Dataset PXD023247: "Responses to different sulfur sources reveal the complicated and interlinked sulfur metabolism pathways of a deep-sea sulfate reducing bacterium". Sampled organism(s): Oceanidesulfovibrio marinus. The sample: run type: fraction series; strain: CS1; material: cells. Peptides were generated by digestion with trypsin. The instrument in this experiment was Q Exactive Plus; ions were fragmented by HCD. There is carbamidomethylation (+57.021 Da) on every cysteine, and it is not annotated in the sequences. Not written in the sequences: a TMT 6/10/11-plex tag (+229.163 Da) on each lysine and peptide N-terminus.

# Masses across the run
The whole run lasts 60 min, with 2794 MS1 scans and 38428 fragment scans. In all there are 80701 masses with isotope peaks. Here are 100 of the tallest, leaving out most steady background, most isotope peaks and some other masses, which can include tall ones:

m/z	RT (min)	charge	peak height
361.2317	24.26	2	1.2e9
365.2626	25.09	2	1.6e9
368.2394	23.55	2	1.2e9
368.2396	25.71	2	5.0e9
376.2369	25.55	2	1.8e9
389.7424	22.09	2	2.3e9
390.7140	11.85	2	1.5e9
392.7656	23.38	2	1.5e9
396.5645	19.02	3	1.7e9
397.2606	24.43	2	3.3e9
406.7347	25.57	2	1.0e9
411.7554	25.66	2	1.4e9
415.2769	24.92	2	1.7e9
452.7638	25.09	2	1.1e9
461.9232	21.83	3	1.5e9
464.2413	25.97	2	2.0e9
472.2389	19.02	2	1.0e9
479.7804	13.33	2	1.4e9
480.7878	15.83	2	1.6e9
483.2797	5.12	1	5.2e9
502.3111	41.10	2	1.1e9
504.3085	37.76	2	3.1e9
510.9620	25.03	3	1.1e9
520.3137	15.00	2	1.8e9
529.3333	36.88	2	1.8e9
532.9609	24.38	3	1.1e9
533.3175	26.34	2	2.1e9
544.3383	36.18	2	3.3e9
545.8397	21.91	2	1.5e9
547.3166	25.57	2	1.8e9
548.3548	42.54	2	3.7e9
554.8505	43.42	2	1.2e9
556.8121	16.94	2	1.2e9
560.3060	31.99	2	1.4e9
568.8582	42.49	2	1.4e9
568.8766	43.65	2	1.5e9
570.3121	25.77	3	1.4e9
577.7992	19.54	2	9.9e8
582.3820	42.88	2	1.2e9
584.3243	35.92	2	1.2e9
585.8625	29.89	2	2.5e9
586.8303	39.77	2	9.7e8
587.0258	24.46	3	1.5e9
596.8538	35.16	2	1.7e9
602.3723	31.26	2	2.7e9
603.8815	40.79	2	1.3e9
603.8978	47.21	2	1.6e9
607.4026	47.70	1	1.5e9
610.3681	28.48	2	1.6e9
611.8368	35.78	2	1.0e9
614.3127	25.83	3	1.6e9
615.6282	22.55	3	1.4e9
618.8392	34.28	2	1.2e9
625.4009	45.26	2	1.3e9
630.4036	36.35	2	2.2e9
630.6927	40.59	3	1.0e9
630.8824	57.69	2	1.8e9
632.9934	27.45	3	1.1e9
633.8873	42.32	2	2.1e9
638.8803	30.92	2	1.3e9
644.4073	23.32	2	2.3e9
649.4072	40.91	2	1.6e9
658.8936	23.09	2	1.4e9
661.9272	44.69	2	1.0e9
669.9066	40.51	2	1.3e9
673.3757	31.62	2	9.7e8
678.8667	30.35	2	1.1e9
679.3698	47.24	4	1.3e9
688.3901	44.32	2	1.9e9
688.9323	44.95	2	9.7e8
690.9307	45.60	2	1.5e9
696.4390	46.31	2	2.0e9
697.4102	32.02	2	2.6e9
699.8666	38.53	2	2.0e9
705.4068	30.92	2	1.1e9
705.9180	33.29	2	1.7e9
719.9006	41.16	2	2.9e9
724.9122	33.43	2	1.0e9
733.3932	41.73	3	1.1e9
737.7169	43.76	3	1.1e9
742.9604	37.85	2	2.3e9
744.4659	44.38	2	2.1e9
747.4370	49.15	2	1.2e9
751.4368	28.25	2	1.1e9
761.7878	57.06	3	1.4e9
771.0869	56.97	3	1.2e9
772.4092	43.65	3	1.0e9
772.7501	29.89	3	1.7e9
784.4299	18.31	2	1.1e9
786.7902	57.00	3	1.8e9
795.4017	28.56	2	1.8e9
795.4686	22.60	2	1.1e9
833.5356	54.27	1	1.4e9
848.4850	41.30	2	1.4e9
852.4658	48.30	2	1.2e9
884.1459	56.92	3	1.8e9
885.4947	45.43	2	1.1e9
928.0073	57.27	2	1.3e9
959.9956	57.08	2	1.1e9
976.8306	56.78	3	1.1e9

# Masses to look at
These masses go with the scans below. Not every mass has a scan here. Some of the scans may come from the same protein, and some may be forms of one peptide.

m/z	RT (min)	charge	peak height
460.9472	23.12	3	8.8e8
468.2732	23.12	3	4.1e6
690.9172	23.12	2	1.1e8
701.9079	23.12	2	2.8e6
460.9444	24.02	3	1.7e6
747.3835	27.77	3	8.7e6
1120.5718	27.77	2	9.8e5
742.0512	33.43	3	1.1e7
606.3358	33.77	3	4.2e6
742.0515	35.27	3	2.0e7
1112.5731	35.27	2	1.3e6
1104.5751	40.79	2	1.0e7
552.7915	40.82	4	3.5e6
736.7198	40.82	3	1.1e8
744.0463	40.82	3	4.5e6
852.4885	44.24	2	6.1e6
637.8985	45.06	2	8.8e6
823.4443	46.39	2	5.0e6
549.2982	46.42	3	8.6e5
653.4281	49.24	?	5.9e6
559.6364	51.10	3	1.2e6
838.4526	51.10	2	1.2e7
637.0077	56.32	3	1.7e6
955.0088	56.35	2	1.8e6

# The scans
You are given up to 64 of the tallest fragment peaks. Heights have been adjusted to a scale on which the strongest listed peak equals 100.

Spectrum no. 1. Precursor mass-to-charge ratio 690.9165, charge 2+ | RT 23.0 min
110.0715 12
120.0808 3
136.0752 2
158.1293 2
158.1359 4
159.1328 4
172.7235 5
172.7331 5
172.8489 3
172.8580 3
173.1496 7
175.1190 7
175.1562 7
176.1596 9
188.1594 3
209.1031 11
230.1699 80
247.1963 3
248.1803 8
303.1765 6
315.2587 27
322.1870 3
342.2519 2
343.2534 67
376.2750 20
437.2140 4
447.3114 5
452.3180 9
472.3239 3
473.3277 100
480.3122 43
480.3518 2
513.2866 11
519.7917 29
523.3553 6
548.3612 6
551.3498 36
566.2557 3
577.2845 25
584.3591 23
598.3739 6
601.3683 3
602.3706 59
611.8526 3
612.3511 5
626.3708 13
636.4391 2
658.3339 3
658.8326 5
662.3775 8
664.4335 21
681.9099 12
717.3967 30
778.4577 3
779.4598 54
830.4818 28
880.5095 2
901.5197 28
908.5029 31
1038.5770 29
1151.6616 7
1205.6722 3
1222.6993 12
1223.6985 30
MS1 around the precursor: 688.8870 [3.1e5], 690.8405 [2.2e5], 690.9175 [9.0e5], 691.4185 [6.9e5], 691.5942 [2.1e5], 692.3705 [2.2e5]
Ions assigned: 110.0715 is imm(H) | 209.1031 is int. HA | 230.1699 is intact tag | 315.2587 is a1 | 322.1870 is int. HAI | 343.2534 is b1 | 376.2750 is y1 | 437.2140 is int. HAID | 452.3180 is a2 | 473.3277 is y2 | 480.3122 is b2 | 519.7917 is y7++ | 523.3553 is a3 | 551.3498 is b3 | 584.3591 is y3-H2O | 602.3706 is y3 | 636.4391 is a4 | 664.4335 is b4 | 681.9099 is precursor-H2O++ | 717.3967 is y4 | 779.4598 is b5 | 830.4818 is y5 | 880.5095 is a6 | 901.5197 is y6 | 908.5029 is b6 | 1038.5770 is y7
Proposed peptides:
1. LHAIDEPK - firm
Source protein: Ferritin (DQK91_21465, A0A6P1ZDQ8)

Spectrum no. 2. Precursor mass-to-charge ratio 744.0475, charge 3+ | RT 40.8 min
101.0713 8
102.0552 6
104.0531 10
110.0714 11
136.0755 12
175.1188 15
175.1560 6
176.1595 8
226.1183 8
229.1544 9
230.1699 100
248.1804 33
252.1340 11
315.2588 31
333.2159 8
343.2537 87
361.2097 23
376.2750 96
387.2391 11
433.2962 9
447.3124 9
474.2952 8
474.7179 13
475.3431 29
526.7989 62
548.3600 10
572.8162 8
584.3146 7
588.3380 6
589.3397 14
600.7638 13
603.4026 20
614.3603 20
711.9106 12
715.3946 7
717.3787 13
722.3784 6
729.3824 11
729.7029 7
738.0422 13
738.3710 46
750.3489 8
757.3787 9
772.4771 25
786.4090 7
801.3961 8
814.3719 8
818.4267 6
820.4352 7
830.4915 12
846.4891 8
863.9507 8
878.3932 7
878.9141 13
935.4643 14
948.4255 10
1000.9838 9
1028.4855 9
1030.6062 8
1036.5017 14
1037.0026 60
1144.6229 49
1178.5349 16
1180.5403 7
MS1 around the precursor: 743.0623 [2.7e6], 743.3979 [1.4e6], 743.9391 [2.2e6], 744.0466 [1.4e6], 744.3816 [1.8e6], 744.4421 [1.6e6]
Ions assigned: 101.0713 is imm(Q) | 102.0552 is imm(E) | 104.0531 is imm(M) | 230.1699 is intact tag | 333.2159 is a1 | 361.2097 is b1 | 376.2750 is y1 | 474.2952 is b2 | 475.3431 is y2 | 584.3146 is y8++ | 588.3380 is b3 | 603.4026 is y3 | 717.3787 is b4 | 738.0422 is precursor-H2O+++ | 738.3710 is precursor-NH3+++ | 757.3787 is y11++ | 801.3961 is b5-NH3 | 818.4267 is b5 | 846.4891 is y5 | 878.9141 is y13++ | 935.4643 is y14++ | 1030.6062 is y7
Proposed peptides:
1. MLNETMNDALNEQVK with a sodium ion in place of a proton (+21.982 Da) (unlocalised) - good
Source protein: Ferritin (DQK91_21465, A0A6P1ZDQ8)

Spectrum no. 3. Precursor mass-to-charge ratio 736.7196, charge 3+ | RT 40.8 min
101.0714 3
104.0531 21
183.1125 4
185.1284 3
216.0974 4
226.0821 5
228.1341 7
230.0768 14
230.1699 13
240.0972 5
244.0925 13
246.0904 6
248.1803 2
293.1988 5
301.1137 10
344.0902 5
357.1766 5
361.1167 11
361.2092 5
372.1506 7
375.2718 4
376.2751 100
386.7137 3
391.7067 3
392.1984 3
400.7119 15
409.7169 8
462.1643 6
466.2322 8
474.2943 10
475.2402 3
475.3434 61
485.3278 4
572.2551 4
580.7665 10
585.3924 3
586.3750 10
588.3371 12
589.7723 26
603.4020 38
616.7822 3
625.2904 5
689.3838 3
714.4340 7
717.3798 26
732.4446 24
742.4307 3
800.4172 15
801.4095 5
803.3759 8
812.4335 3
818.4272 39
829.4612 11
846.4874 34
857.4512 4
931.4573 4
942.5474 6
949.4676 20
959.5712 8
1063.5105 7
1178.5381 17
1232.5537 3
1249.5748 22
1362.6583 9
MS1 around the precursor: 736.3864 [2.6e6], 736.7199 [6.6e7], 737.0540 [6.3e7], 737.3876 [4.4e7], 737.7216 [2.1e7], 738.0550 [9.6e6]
Against scan 2, the neutral mass is about 21.98 Da lighter. Shared peaks include scan 2's b2, b3, b4, b5, y1, y2, y3 and y5.
Ions assigned: 101.0714 is imm(Q) | 104.0531 is imm(M) | 185.1284 is int. AL | 216.0974 is int. NE-CO | 226.0821 is int. NE-H2O | 228.1341 is int. LN | 230.0768 is int. ND | 230.1699 is intact tag | 244.0925 is int. NE | 246.0904 is int. MN | 301.1137 is int. NDA | 357.1766 is int. LNE | 361.1167 is int. MND | 361.2092 is b1 | 372.1506 is int. NEQ | 376.2751 is y1 | 462.1643 is int. TMND | 474.2943 is b2 | 475.3434 is y2 | 585.3924 is y3-H2O | 586.3750 is y3-NH3 | 588.3371 is b3 | 603.4020 is y3 | 689.3838 is a4 | 714.4340 is y4-H2O | 717.3798 is b4 | 732.4446 is y4 | 800.4172 is b5-H2O | 818.4272 is b5 | 829.4612 is y5-NH3 | 846.4874 is y5 | 931.4573 is b6-H2O | 942.5474 is y6-NH3 | 949.4676 is b6 | 959.5712 is y6 | 1063.5105 is b7 | 1178.5381 is b8 | 1232.5537 is b9-NH3 | 1249.5748 is b9 | 1362.6583 is b10
Proposed peptides:
1. MLNETMNDALNEQVK - firm
Source protein: Ferritin (DQK91_21465, A0A6P1ZDQ8)

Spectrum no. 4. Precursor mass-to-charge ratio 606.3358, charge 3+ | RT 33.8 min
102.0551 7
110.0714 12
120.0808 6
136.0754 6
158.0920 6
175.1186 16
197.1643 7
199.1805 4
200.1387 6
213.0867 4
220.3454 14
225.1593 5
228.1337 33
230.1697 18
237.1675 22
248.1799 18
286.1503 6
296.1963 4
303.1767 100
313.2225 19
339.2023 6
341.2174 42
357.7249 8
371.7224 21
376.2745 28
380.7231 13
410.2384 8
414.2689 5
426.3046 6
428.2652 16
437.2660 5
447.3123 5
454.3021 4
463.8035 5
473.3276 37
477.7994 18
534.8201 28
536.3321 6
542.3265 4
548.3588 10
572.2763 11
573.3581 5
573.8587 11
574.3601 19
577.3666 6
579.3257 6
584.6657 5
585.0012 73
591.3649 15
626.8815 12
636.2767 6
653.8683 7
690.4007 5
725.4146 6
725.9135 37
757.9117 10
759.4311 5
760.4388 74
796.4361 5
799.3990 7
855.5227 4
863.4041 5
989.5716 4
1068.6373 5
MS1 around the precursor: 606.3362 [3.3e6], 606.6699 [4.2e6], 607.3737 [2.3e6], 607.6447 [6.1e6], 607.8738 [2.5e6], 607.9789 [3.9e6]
Ions assigned: 102.0551 is imm(E) | 158.0920 is y1-NH3 | 175.1186 is y1 | 230.1697 is intact tag | 286.1503 is y2-NH3 | 303.1767 is y2 | 371.7224 is b4++ | 428.2652 is b5++ | 477.7994 is b6++ | 534.8201 is b7++ | 572.2763 is y5-CH4SO | 585.0012 is precursor-CH4SO+++ | 591.3649 is b8++ | 626.8815 is b9++ | 636.2767 is y5 | 725.4146 is b4-NH3 | 757.9117 is b11++ | 799.3990 is y7-CH4SO | 855.5227 is b5 | 863.4041 is y7 | 1068.6373 is b7
Proposed peptides:
1. RINELVNLAM(ox)DQR - firm
Source protein: Ferritin (DQK91_21465, A0A6P1ZDQ8)

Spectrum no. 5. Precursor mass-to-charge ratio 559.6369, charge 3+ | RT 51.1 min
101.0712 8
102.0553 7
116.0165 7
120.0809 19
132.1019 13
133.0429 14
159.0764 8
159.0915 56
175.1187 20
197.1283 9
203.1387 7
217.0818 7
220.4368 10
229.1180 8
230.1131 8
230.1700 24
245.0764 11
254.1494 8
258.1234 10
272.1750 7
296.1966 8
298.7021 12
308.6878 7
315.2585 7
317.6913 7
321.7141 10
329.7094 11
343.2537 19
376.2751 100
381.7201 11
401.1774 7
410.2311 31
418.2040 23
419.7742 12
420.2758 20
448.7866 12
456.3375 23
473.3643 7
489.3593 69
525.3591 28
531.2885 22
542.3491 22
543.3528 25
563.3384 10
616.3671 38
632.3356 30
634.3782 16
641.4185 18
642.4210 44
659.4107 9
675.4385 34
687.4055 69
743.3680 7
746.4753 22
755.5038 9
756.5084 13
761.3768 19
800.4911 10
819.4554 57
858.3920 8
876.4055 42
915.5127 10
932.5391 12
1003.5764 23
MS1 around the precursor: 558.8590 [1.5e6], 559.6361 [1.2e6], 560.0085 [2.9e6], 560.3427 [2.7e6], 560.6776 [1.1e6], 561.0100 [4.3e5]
Ions assigned: 102.0553 is imm(E) | 133.0429 is imm(C(cam)) | 175.1187 is y1 | 230.1700 is intact tag | 315.2585 is a1 | 343.2537 is b1 | 401.1774 is y3-NH3 | 418.2040 is y3 | 456.3375 is b2 | 531.2885 is y4 | 616.3671 is b3 | 632.3356 is y5 | 659.4107 is a4 | 687.4055 is b4 | 743.3680 is y6-H2O | 761.3768 is y6 | 800.4911 is b5 | 858.3920 is y7-H2O | 876.4055 is y7 | 915.5127 is b6
Proposed peptides:
1. LLCALDETLNER as its M+1 isotope - firm
Source protein: histidine kinase (E8L03_09910, A0ABX6NGQ6)

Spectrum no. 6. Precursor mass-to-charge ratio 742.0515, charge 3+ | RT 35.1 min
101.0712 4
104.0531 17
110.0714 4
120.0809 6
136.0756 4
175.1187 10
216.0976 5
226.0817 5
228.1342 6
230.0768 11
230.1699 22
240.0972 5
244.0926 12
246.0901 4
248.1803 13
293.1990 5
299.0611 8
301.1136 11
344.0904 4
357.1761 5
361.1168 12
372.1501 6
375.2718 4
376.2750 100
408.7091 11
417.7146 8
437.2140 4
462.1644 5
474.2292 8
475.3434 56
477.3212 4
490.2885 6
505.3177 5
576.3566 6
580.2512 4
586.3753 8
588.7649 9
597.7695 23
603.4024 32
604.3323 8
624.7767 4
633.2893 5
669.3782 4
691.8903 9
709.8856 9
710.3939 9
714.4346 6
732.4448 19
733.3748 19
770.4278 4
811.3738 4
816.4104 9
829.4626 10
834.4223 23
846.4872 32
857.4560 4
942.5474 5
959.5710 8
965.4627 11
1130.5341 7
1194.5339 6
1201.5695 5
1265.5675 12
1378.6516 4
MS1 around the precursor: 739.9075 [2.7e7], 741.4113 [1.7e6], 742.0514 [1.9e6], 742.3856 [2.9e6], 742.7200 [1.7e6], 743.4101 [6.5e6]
Relative to scan 3, this peptide measures about 16.00 Da heavier. The peaks in common include that scan's y1, y2, y3, y4, y5 and y6. Shifted by that mass: that scan's b2 to 490.2885, b3 to 604.3323, b4 to 733.3748, b5 to 834.4223, b6 to 965.4627.
Ions assigned: 101.0712 is imm(Q) | 104.0531 is imm(M) | 216.0976 is int. NE-CO | 226.0817 is int. NE-H2O | 228.1342 is int. LN | 230.0768 is int. ND | 230.1699 is intact tag | 244.0926 is int. NE | 246.0901 is int. MN | 301.1136 is int. NDA | 357.1761 is int. LNE | 361.1168 is int. MND | 372.1501 is int. NEQ | 376.2750 is y1 | 462.1644 is int. TMND | 475.3434 is y2 | 490.2885 is b2 | 586.3753 is y3-NH3 | 603.4024 is y3 | 604.3323 is b3 | 669.3782 is b4-CH4SO | 714.4346 is y4-H2O | 732.4448 is y4 | 733.3748 is b4 | 770.4278 is b5-CH4SO | 816.4104 is b5-H2O | 829.4626 is y5-NH3 | 834.4223 is b5 | 846.4872 is y5 | 942.5474 is y6-NH3 | 959.5710 is y6 | 965.4627 is b6 | 1130.5341 is b8-CH4SO | 1194.5339 is b8 | 1201.5695 is b9-CH4SO | 1265.5675 is b9 | 1378.6516 is b10
Proposed peptides:
1. M(ox)LNETMNDALNEQVK - firm
Source protein: Ferritin (DQK91_21465, A0A6P1ZDQ8)

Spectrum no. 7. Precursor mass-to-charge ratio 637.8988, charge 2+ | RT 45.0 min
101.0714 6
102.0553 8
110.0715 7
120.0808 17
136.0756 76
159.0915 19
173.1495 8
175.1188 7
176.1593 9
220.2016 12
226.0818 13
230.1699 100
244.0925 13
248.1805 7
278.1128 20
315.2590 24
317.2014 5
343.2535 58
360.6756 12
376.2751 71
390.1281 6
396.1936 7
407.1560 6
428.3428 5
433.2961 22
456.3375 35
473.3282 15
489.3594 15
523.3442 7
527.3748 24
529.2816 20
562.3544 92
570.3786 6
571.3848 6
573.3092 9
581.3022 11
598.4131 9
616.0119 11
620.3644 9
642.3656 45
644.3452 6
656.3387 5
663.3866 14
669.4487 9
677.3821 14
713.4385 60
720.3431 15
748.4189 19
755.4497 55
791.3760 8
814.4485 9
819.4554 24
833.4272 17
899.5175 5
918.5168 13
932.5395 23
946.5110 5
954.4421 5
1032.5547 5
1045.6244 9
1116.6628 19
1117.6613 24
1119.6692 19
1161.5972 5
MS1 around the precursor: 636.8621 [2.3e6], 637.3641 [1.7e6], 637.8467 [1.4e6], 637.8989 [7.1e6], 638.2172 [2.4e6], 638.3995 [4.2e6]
Ions assigned: 159.0915 is imm(W) | 230.1699 is intact tag | 315.2590 is a1 | 343.2535 is b1 | 376.2751 is y1 | 428.3428 is a2 | 456.3375 is b2 | 527.3748 is b3 | 562.3544 is y2 | 598.4131 is b4 | 677.3821 is y3 | 713.4385 is b5 | 748.4189 is y4 | 819.4554 is y5 | 899.5175 is b6 | 932.5395 is y6
Proposed peptides:
1. LLAADWK - firm
Source protein: DNA polymerase III subunit delta (E8L03_06665, A0ABX6NDE8)

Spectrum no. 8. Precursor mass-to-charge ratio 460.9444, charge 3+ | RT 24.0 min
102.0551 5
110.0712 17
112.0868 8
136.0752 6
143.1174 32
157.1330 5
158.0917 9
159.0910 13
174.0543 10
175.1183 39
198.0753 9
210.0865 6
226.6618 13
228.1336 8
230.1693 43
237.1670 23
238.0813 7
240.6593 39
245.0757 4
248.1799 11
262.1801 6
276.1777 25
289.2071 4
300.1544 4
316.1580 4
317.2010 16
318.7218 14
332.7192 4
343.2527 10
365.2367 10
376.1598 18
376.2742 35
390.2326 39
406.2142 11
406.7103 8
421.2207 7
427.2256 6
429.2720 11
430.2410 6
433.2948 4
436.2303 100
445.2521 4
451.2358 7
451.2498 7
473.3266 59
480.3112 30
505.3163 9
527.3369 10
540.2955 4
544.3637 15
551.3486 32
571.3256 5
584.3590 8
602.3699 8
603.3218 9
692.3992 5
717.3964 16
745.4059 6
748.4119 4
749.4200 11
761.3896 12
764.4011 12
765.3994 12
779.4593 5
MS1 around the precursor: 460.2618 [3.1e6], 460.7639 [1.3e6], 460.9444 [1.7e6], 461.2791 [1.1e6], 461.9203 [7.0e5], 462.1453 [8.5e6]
The same neutral mass as scan 1, at another charge. The peaks in common include that scan's b1, b2, b3, b5, y1, y2, y3 and y4.
Ions assigned: 102.0551 is imm(E) | 110.0712 is imm(H) | 230.1693 is intact tag | 237.1670 is y2++ | 240.6593 is b2++ | 276.1777 is b3++ | 300.1544 is int. AID | 332.7192 is b4++ | 343.2527 is b1 | 376.2742 is y1 | 390.2326 is b5++ | 473.3266 is y2 | 480.3112 is b2 | 551.3486 is b3 | 584.3590 is y3-H2O | 602.3699 is y3 | 717.3964 is y4 | 779.4593 is b5
Proposed peptides:
1. LHAIDEPK - good
Source protein: Ferritin (DQK91_21465, A0A6P1ZDQ8)

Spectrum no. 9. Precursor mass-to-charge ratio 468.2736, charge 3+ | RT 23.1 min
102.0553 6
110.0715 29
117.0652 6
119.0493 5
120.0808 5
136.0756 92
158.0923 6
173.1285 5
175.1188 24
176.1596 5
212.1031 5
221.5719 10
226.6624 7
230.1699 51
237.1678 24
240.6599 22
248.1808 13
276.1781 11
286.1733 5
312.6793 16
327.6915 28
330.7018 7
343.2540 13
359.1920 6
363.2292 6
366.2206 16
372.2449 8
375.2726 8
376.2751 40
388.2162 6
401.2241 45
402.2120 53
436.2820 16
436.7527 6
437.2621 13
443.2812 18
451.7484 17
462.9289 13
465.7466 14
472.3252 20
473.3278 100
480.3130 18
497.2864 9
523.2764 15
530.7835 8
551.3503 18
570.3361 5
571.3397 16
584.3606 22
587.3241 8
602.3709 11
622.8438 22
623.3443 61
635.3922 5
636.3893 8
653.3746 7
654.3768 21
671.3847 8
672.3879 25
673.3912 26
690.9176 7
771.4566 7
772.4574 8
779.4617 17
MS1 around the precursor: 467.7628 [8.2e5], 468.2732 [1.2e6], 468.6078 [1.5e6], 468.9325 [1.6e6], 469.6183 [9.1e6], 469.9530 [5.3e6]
Against scan 1, this peptide measures about 21.98 Da heavier. Recurring here: that scan's b1, b2, b3, b5, y1 and y2. Shifted by that mass, divided by the ion's charge: that scan's y7++ to 530.7835.
Ions assigned: 110.0715 is imm(H) | 230.1699 is intact tag | 237.1678 is y2++ | 240.6599 is b2++ | 276.1781 is b3++ | 312.6793 is y3++ | 343.2540 is b1 | 376.2751 is y1 | 465.7466 is b6++ | 473.3278 is y2 | 480.3130 is b2 | 530.7835 is y7++ | 551.3503 is b3 | 779.4617 is b5
Proposed peptides:
1. LHAIDEPK, carrying a sodium ion in place of a proton (+21.982 Da) at an undetermined site - good
Source protein: Ferritin (DQK91_21465, A0A6P1ZDQ8)

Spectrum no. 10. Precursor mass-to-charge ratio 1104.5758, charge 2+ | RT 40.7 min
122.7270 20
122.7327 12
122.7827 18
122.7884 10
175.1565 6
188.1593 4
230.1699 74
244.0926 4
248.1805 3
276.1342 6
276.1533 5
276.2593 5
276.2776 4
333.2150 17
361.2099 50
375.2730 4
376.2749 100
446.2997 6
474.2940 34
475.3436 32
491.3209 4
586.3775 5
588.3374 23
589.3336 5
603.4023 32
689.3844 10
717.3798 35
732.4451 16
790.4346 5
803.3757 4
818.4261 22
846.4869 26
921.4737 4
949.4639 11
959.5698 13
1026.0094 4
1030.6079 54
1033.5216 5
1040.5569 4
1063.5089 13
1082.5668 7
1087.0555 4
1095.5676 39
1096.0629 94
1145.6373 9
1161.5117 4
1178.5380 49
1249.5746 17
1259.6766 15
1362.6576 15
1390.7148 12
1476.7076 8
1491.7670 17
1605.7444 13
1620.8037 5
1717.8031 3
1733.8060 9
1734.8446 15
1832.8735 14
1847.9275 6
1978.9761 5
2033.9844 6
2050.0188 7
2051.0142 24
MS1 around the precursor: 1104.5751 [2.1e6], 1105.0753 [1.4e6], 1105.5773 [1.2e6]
The same neutral mass as scan 3, in a different charge state and at about the same time. The peaks in common include that scan's b9, b10, y1, y2, y3, y4, y5 and y6.
Ions assigned: 230.1699 is intact tag | 244.0926 is int. NE | 333.2150 is a1 | 361.2099 is b1 | 376.2749 is y1 | 446.2997 is a2 | 474.2940 is b2 | 475.3436 is y2 | 586.3775 is y3-NH3 | 588.3374 is b3 | 603.4023 is y3 | 689.3844 is a4 | 717.3798 is b4 | 732.4451 is y4 | 790.4346 is a5 | 818.4261 is b5 | 846.4869 is y5 | 921.4737 is a6 | 949.4639 is b6 | 959.5698 is y6 | 1030.6079 is y7 | 1063.5089 is b7 | 1095.5676 is precursor-H2O++ | 1096.0629 is precursor-NH3++ | 1145.6373 is y8 | 1161.5117 is b8-NH3 | 1178.5380 is b8 | 1249.5746 is b9 | 1259.6766 is y9 | 1362.6576 is b10 | 1390.7148 is y10 | 1476.7076 is b11 | 1491.7670 is y11 | 1605.7444 is b12 | 1620.8037 is y12 | 1733.8060 is b13 | 1734.8446 is y13 | 1832.8735 is b14 | 1847.9275 is y14
Proposed peptides:
1. MLNETMNDALNEQVK - firm
Source protein: Ferritin (DQK91_21465, A0A6P1ZDQ8)

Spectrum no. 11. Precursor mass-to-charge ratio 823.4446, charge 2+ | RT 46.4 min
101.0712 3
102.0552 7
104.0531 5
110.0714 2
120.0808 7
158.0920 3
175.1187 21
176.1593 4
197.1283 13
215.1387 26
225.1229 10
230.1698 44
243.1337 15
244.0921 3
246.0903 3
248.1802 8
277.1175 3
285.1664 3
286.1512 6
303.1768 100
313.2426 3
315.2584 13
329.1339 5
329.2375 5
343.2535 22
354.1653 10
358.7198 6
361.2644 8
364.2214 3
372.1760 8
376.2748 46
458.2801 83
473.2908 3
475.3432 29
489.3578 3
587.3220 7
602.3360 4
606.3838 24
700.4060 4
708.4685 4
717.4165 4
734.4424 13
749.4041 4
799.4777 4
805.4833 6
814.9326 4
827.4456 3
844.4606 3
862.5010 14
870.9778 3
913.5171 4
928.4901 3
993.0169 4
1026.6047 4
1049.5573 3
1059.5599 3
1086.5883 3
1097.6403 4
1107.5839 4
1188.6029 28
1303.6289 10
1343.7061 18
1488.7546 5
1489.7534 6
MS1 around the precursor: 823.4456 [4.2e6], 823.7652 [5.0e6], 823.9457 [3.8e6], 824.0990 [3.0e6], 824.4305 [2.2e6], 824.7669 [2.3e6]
Ions assigned: 101.0712 is imm(Q) | 102.0552 is imm(E) | 104.0531 is imm(M) | 158.0920 is y1-NH3 | 175.1187 is y1 | 215.1387 is int. EL-CO | 225.1229 is int. EL-H2O | 230.1698 is intact tag | 243.1337 is int. EL | 244.0921 is int. DQ | 285.1664 is y2-H2O | 286.1512 is y2-NH3 | 303.1768 is y2 | 315.2584 is a1 | 343.2535 is b1 | 458.2801 is b2 | 587.3220 is b3 | 700.4060 is b4 | 799.4777 is b5 | 814.9326 is precursor-NH3++ | 913.5171 is b6 | 1026.6047 is b7 | 1059.5599 is y9 | 1097.6403 is b8 | 1188.6029 is y10 | 1303.6289 is y11 | 1343.7061 is b10
Proposed peptides:
1. IN(deam)ELVNLAMDQR - firm
Source protein: Ferritin (DQK91_21465, A0A6P1ZDQ8)

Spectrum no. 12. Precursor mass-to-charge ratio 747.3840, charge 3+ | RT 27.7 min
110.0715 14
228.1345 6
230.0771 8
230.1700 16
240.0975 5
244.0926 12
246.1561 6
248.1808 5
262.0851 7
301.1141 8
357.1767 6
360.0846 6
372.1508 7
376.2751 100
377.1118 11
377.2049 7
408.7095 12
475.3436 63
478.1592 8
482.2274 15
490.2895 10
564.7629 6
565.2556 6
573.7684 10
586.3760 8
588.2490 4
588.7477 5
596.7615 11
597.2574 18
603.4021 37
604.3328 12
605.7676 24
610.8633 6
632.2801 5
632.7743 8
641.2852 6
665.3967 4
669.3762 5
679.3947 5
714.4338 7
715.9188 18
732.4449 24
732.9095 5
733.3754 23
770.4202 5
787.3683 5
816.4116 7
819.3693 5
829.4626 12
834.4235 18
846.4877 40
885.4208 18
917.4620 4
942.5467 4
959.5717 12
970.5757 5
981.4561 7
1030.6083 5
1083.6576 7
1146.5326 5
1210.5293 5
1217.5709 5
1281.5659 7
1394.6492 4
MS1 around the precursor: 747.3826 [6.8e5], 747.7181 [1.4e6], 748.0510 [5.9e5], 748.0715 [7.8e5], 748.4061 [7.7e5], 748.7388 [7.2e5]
Against scan 6, this peptide measures about 16.00 Da heavier. Shared peaks include that scan's b4, b5, y1, y2, y3, y4, y5 and y6. Moved by the same mass: scan 6's b6 to 981.4561, b8 to 1210.5293, b9 to 1281.5659, b10 to 1394.6492.
Ions assigned: 228.1345 is int. LN | 230.0771 is int. ND | 230.1700 is intact tag | 244.0926 is int. NE | 262.0851 is int. M(ox)N | 301.1141 is int. NDA | 357.1767 is int. LNE | 372.1508 is int. NEQ | 376.2751 is y1 | 377.1118 is int. M(ox)ND | 377.2049 is b1 | 475.3436 is y2 | 478.1592 is int. TM(ox)ND | 490.2895 is b2 | 586.3760 is y3-NH3 | 603.4021 is y3 | 604.3328 is b3 | 669.3762 is b4-CH4SO | 714.4338 is y4-H2O | 732.4449 is y4 | 733.3754 is b4 | 770.4202 is b5-CH4SO | 816.4116 is b5-H2O | 829.4626 is y5-NH3 | 834.4235 is b5 | 846.4877 is y5 | 917.4620 is b6-CH4SO | 942.5467 is y6-NH3 | 959.5717 is y6 | 981.4561 is b6 | 1030.6083 is y7 | 1146.5326 is b8-CH4SO | 1210.5293 is b8 | 1217.5709 is b9-CH4SO | 1281.5659 is b9 | 1394.6492 is b10
Proposed peptides:
1. M(ox)LNETM(ox)NDALNEQVK - firm
Source protein: Ferritin (DQK91_21465, A0A6P1ZDQ8)

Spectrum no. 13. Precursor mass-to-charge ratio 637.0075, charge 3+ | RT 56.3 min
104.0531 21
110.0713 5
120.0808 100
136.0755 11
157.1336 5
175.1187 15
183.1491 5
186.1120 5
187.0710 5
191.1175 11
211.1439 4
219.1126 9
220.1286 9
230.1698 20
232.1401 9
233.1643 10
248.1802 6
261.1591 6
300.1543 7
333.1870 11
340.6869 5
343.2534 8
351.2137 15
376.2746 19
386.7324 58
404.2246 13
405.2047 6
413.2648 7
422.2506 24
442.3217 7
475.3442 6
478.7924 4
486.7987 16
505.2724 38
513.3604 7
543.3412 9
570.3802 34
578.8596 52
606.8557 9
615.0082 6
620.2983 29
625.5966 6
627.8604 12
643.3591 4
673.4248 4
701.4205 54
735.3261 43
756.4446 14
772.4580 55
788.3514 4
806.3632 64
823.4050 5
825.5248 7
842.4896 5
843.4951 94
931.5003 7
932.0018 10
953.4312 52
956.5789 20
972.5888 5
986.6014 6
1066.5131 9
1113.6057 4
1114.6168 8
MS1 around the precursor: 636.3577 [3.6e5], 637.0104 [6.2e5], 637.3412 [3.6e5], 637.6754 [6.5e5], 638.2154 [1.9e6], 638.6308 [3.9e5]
Ions assigned: 104.0531 is imm(M) | 120.0808 is imm(F) | 175.1187 is y1 | 187.0710 is int. AD | 191.1175 is int. FA-CO | 219.1126 is int. FA | 230.1698 is intact tag | 232.1401 is y2 | 233.1643 is int. LF-CO | 261.1591 is int. LF | 333.1870 is y3 | 343.2534 is b1 | 404.2246 is y4 | 442.3217 is b2 | 505.2724 is y5 | 513.3604 is b3 | 570.3802 is b4 | 620.2983 is y6 | 673.4248 is a5 | 701.4205 is b5 | 735.3261 is y7 | 772.4580 is b6 | 788.3514 is y8-H2O | 806.3632 is y8 | 843.4951 is b7 | 953.4312 is y9 | 956.5789 is b8 | 1066.5131 is y10
Proposed peptides:
1. LVAGMAALFADDTATGR - firm
Source protein: DNA polymerase III subunit delta (E8L03_06665, A0ABX6NDE8)

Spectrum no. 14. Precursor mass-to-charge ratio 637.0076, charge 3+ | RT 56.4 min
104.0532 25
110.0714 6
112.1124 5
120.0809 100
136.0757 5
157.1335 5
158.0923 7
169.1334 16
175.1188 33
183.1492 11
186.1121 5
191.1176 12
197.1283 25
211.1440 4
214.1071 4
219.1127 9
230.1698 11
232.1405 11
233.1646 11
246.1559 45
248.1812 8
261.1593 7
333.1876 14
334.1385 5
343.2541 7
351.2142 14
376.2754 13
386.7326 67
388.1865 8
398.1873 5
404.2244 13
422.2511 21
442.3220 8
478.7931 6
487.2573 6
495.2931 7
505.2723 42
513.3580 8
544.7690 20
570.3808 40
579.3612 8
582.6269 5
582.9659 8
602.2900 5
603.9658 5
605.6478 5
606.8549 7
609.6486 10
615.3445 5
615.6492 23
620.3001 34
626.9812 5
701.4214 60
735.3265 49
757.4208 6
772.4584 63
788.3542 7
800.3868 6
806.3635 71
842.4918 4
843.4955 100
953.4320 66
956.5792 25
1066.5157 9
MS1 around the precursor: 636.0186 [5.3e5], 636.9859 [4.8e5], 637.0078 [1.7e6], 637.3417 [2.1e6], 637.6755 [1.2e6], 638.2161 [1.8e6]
Same precursor as scan 13 and at about the same time. Shared peaks include that scan's y3, y4, y5, y6, y7, y8, y9 and y10.
Ions assigned: 104.0532 is imm(M) | 120.0809 is imm(F) | 158.0923 is y1-NH3 | 175.1188 is y1 | 191.1176 is int. FA-CO | 219.1127 is int. FA | 230.1698 is intact tag | 232.1405 is y2 | 233.1646 is int. LF-CO | 261.1593 is int. LF | 333.1876 is y3 | 334.1385 is int. FAD | 343.2541 is b1 | 404.2244 is y4 | 442.3220 is b2 | 487.2573 is y5-H2O | 505.2723 is y5 | 513.3580 is b3 | 570.3808 is b4 | 602.2900 is y6-H2O | 620.3001 is y6 | 701.4214 is b5 | 735.3265 is y7 | 772.4584 is b6 | 788.3542 is y8-H2O | 806.3635 is y8 | 843.4955 is b7 | 953.4320 is y9 | 956.5792 is b8 | 1066.5157 is y10
Proposed peptides:
1. LVAGMAALFADDTATGR - firm
Source protein: DNA polymerase III subunit delta (E8L03_06665, A0ABX6NDE8)

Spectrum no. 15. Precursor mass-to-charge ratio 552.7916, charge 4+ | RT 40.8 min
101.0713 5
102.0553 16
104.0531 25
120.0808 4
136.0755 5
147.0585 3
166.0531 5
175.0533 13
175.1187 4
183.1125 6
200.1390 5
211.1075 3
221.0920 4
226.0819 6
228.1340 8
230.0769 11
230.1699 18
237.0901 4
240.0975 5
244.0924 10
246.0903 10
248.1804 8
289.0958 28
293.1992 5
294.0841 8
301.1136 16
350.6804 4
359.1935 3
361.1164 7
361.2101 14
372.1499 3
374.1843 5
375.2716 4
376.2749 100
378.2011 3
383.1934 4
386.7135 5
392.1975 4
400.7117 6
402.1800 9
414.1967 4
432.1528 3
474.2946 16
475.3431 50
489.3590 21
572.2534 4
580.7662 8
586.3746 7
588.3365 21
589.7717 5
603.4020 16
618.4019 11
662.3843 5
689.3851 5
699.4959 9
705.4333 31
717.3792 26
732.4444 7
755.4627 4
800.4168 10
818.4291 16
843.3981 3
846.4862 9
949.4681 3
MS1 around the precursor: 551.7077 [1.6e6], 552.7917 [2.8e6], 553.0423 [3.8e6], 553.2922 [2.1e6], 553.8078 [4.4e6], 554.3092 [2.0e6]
Same neutral mass as scan 10, at another charge and at about the same time. The peaks in common include scan 10's b4, b5, b6, y1, y2, y3, y4 and y5.
Ions assigned: 101.0713 is imm(Q) | 102.0553 is imm(E) | 104.0531 is imm(M) | 200.1390 is int. LN-CO | 226.0819 is int. NE-H2O | 228.1340 is int. LN | 230.0769 is int. ND | 230.1699 is intact tag | 244.0924 is int. NE | 246.0903 is int. MN | 301.1136 is int. NDA | 361.1164 is int. MND | 361.2101 is b1 | 372.1499 is int. NEQ | 376.2749 is y1 | 414.1967 is int. NDAL | 432.1528 is int. MNDA | 474.2946 is b2 | 475.3431 is y2 | 586.3746 is y3-NH3 | 588.3365 is b3 | 603.4020 is y3 | 689.3851 is a4 | 717.3792 is b4 | 732.4444 is y4 | 800.4168 is b5-H2O | 818.4291 is b5 | 846.4862 is y5 | 949.4681 is b6
Proposed peptides:
1. MLNETMNDALNEQVK - firm
Source protein: Ferritin (DQK91_21465, A0A6P1ZDQ8)

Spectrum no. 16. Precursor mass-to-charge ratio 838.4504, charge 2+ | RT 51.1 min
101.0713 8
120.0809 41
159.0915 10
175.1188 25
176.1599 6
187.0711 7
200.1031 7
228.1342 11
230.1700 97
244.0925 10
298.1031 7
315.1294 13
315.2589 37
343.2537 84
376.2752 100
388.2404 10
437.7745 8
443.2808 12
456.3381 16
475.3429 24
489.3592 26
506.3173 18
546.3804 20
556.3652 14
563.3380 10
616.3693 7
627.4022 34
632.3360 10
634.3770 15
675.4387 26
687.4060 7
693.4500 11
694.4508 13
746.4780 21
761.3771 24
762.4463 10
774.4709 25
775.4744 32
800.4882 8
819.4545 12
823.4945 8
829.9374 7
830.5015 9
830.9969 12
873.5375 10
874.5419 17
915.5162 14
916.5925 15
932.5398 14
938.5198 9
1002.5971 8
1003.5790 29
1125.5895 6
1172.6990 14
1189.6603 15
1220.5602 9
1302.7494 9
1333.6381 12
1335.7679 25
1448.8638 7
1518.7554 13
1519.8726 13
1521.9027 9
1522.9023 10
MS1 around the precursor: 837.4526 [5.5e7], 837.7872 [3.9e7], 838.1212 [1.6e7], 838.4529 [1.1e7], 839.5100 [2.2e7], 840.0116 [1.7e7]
Ions assigned: 175.1188 is y1 | 230.1700 is intact tag | 315.2589 is a1 | 343.2537 is b1 | 456.3381 is b2 | 616.3693 is b3 | 632.3360 is y5 | 687.4060 is b4 | 761.3771 is y6 | 800.4882 is b5 | 829.9374 is precursor-NH3++ | 915.5162 is b6 | 1220.5602 is y10 | 1333.6381 is y11
Proposed peptides:
1. LLCALDETLNER - firm
Source protein: histidine kinase (E8L03_09910, A0ABX6NGQ6)

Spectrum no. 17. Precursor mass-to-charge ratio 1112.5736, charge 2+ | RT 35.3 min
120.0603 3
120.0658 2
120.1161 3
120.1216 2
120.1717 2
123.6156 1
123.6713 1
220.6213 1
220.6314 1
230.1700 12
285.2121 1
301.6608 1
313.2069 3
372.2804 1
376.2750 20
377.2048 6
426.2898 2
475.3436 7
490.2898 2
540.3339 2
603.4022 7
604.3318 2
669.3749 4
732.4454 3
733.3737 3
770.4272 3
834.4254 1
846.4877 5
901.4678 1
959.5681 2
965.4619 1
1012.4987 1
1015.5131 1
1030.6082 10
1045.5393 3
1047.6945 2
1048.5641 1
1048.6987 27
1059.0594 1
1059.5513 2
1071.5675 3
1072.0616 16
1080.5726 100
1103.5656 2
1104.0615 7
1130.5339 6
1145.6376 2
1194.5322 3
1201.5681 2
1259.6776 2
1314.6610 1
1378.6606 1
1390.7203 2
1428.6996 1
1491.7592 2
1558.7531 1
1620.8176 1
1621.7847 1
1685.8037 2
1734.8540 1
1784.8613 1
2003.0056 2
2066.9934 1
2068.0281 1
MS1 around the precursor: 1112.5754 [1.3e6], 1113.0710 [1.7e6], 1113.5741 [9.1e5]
The same neutral mass as scan 6, in a different charge state and at about the same time. Recurring here: that scan's b8, b10, y1, y2, y3, y4, y5 and y6.
Ions assigned: 230.1700 is intact tag | 376.2750 is y1 | 377.2048 is b1 | 426.2898 is b2-CH4SO | 475.3436 is y2 | 490.2898 is b2 | 540.3339 is b3-CH4SO | 603.4022 is y3 | 604.3318 is b3 | 669.3749 is b4-CH4SO | 732.4454 is y4 | 733.3737 is b4 | 770.4272 is b5-CH4SO | 834.4254 is b5 | 846.4877 is y5 | 901.4678 is b6-CH4SO | 959.5681 is y6 | 965.4619 is b6 | 1015.5131 is b7-CH4SO | 1030.6082 is y7 | 1080.5726 is precursor-CH4SO++ | 1103.5656 is precursor-H2O++ | 1104.0615 is precursor-NH3++ | 1130.5339 is b8-CH4SO | 1145.6376 is y8 | 1194.5322 is b8 | 1201.5681 is b9-CH4SO | 1259.6776 is y9 | 1314.6610 is b10-CH4SO | 1378.6606 is b10 | 1390.7203 is y10 | 1428.6996 is b11-CH4SO | 1491.7592 is y11 | 1620.8176 is y12 | 1685.8037 is b13-CH4SO | 1734.8540 is y13 | 1784.8613 is b14-CH4SO
Proposed peptides:
1. M(ox)LNETMNDALNEQVK - firm
Source protein: Ferritin (DQK91_21465, A0A6P1ZDQ8)

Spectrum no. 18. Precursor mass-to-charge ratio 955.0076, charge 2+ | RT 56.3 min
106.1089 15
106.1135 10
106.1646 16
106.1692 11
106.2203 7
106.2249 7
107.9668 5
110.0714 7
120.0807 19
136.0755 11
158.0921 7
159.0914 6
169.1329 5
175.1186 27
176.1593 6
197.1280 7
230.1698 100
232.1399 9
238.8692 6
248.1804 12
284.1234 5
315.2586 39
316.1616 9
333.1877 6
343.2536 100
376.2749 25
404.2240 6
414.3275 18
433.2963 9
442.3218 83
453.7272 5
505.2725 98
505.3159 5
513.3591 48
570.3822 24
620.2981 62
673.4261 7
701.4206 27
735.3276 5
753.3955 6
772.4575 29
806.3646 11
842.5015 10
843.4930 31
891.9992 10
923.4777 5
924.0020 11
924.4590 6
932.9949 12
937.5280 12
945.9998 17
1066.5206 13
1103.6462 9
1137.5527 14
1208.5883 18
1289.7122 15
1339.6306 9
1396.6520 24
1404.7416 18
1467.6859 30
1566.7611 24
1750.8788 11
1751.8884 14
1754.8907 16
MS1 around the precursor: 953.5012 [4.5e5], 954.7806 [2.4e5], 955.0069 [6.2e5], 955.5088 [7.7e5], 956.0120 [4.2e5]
The same neutral mass as scan 13, in a different charge state and at about the same time. Shared peaks include scan 13's y2, y3, y4, y5, y6, y7, y8 and y10.
Ions assigned: 120.0807 is imm(F) | 158.0921 is y1-NH3 | 175.1186 is y1 | 230.1698 is intact tag | 232.1399 is y2 | 315.2586 is a1 | 316.1616 is y3-NH3 | 333.1877 is y3 | 343.2536 is b1 | 404.2240 is y4 | 414.3275 is a2 | 442.3218 is b2 | 505.2725 is y5 | 513.3591 is b3 | 570.3822 is b4 | 620.2981 is y6 | 673.4261 is a5 | 701.4206 is b5 | 735.3276 is y7 | 772.4575 is b6 | 806.3646 is y8 | 843.4930 is b7 | 945.9998 is precursor-H2O++ | 1066.5206 is y10 | 1103.6462 is b9 | 1137.5527 is y11 | 1208.5883 is y12 | 1289.7122 is b11 | 1339.6306 is y13 | 1396.6520 is y14 | 1404.7416 is b12 | 1467.6859 is y15 | 1566.7611 is y16
Proposed peptides:
1. LVAGMAALFADDTATGR - firm
Source protein: DNA polymerase III subunit delta (E8L03_06665, A0ABX6NDE8)

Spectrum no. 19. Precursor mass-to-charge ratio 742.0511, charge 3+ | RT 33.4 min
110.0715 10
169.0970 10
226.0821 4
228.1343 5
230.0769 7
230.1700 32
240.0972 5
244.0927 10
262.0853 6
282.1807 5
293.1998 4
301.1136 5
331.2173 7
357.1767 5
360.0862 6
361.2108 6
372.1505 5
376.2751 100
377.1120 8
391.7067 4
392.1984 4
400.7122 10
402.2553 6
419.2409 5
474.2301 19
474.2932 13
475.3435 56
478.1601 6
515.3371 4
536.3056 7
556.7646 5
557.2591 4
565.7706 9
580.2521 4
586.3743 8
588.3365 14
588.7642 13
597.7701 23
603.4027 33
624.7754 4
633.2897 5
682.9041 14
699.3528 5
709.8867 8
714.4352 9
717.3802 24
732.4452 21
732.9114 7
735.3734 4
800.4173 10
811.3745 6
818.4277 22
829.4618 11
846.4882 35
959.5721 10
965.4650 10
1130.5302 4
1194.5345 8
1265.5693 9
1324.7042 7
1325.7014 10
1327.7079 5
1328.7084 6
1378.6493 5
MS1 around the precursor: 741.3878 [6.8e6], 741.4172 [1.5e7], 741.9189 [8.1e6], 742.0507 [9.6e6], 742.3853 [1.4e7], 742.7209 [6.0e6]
The same neutral mass as scan 17, at another charge, but 2 min earlier. A modification may sit on another residue here, which would move the fragments between the two sites. The peaks in common include that scan's b8, b10, y1, y2, y3, y4, y5 and y6.
Ions assigned: 226.0821 is int. NE-H2O | 228.1343 is int. LN | 230.0769 is int. ND | 230.1700 is intact tag | 244.0927 is int. NE | 262.0853 is int. M(ox)N | 301.1136 is int. NDA | 357.1767 is int. LNE | 361.2108 is b1 | 372.1505 is int. NEQ | 376.2751 is y1 | 377.1120 is int. M(ox)ND | 474.2932 is b2 | 475.3435 is y2 | 478.1601 is int. TM(ox)ND | 586.3743 is y3-NH3 | 588.3365 is b3 | 603.4027 is y3 | 714.4352 is y4-H2O | 717.3802 is b4 | 732.4452 is y4 | 800.4173 is b5-H2O | 818.4277 is b5 | 829.4618 is y5-NH3 | 846.4882 is y5 | 959.5721 is y6 | 965.4650 is b6 | 1130.5302 is b8-CH4SO | 1194.5345 is b8 | 1265.5693 is b9 | 1378.6493 is b10
Proposed peptides:
1. MLNETM(ox)NDALNEQVK - firm
Source protein: Ferritin (DQK91_21465, A0A6P1ZDQ8)

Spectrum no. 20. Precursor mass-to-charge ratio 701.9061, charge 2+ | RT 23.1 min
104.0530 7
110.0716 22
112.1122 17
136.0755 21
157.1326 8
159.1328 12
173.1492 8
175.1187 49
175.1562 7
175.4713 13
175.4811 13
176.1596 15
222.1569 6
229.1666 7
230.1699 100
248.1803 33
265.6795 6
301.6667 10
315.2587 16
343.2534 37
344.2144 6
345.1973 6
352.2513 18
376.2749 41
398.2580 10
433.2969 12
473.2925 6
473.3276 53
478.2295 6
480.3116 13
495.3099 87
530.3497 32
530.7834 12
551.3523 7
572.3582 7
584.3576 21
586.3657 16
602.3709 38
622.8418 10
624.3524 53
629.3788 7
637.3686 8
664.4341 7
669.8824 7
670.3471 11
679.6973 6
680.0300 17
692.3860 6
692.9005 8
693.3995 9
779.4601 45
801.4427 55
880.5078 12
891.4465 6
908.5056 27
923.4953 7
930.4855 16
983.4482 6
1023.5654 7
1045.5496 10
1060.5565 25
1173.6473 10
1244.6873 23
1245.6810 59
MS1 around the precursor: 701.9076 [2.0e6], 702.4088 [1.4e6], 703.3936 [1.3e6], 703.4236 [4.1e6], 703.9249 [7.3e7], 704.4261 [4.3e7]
The same neutral mass as scan 9, in a different charge state and at about the same time. Recurring here: that scan's b1, b2, b3, b5, y1, y2 and y7++.
Ions assigned: 110.0716 is imm(H) | 230.1699 is intact tag | 315.2587 is a1 | 343.2534 is b1 | 376.2749 is y1 | 473.3276 is y2 | 480.3116 is b2 | 530.7834 is y7++ | 551.3523 is b3 | 624.3524 is y3 | 664.4341 is b4 | 692.9005 is precursor-H2O++ | 693.3995 is precursor-NH3++ | 779.4601 is b5 | 923.4953 is y6 | 930.4855 is b6 | 1060.5565 is y7
Proposed peptides:
1. LHAIDEPK with a sodium ion in place of a proton (+21.982 Da); the site is not settled - good
Source protein: Ferritin (DQK91_21465, A0A6P1ZDQ8)

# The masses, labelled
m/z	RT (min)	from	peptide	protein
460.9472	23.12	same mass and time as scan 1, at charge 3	LHAIDEPK	Ferritin (A0A6P1ZDQ8)
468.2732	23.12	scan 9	LHAIDEPK, carrying a sodium ion in place of a proton (+21.982 Da) at an undetermined site	Ferritin (A0A6P1ZDQ8)
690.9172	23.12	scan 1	LHAIDEPK	Ferritin (A0A6P1ZDQ8)
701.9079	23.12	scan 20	LHAIDEPK and a sodium ion in place of a proton (+21.982 Da), position not fixed by the fragments	Ferritin (A0A6P1ZDQ8)
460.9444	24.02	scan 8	LHAIDEPK	Ferritin (A0A6P1ZDQ8)
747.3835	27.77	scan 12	M(ox)LNETM(ox)NDALNEQVK	Ferritin (A0A6P1ZDQ8)
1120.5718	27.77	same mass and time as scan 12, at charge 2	M(ox)LNETM(ox)NDALNEQVK	Ferritin (A0A6P1ZDQ8)
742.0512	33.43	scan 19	MLNETM(ox)NDALNEQVK	Ferritin (A0A6P1ZDQ8)
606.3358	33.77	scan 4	RINELVNLAM(ox)DQR	Ferritin (A0A6P1ZDQ8)
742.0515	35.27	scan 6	M(ox)LNETMNDALNEQVK	Ferritin (A0A6P1ZDQ8)
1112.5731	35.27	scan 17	M(ox)LNETMNDALNEQVK	Ferritin (A0A6P1ZDQ8)
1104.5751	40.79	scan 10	MLNETMNDALNEQVK	Ferritin (A0A6P1ZDQ8)
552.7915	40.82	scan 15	MLNETMNDALNEQVK	Ferritin (A0A6P1ZDQ8)
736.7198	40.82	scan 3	MLNETMNDALNEQVK	Ferritin (A0A6P1ZDQ8)
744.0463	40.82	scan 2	MLNETMNDALNEQVK with a sodium ion in place of a proton (+21.982 Da); the site is not settled	Ferritin (A0A6P1ZDQ8)
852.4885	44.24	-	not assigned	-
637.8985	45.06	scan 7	LLAADWK	DNA polymerase III subunit delta (A0ABX6NDE8)
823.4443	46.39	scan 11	IN(deam)ELVNLAMDQR	Ferritin (A0A6P1ZDQ8)
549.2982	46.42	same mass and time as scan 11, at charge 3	IN(deam)ELVNLAMDQR	Ferritin (A0A6P1ZDQ8)
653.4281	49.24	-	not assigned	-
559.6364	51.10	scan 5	LLCALDETLNER as its M+1 isotope	histidine kinase (A0ABX6NGQ6)
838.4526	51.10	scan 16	LLCALDETLNER	histidine kinase (A0ABX6NGQ6)
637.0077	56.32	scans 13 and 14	LVAGMAALFADDTATGR	DNA polymerase III subunit delta (A0ABX6NDE8)
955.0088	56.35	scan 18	LVAGMAALFADDTATGR	DNA polymerase III subunit delta (A0ABX6NDE8)

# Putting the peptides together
- Scans 1, 2, 3, 4, 6, 8, 9, 10, 11, 12, 15, 17, 19 and 20: 4 peptides of Ferritin (DQK91_21465, A0A6P1ZDQ8). These scans cover residues 1-15, 70-77 and 100-112 of its 168 residues.
- Scans 7, 13, 14 and 18: 2 peptides of DNA polymerase III subunit delta (E8L03_06665, A0ABX6NDE8). These scans cover residues 100-106 and 344-360 of its 378 residues.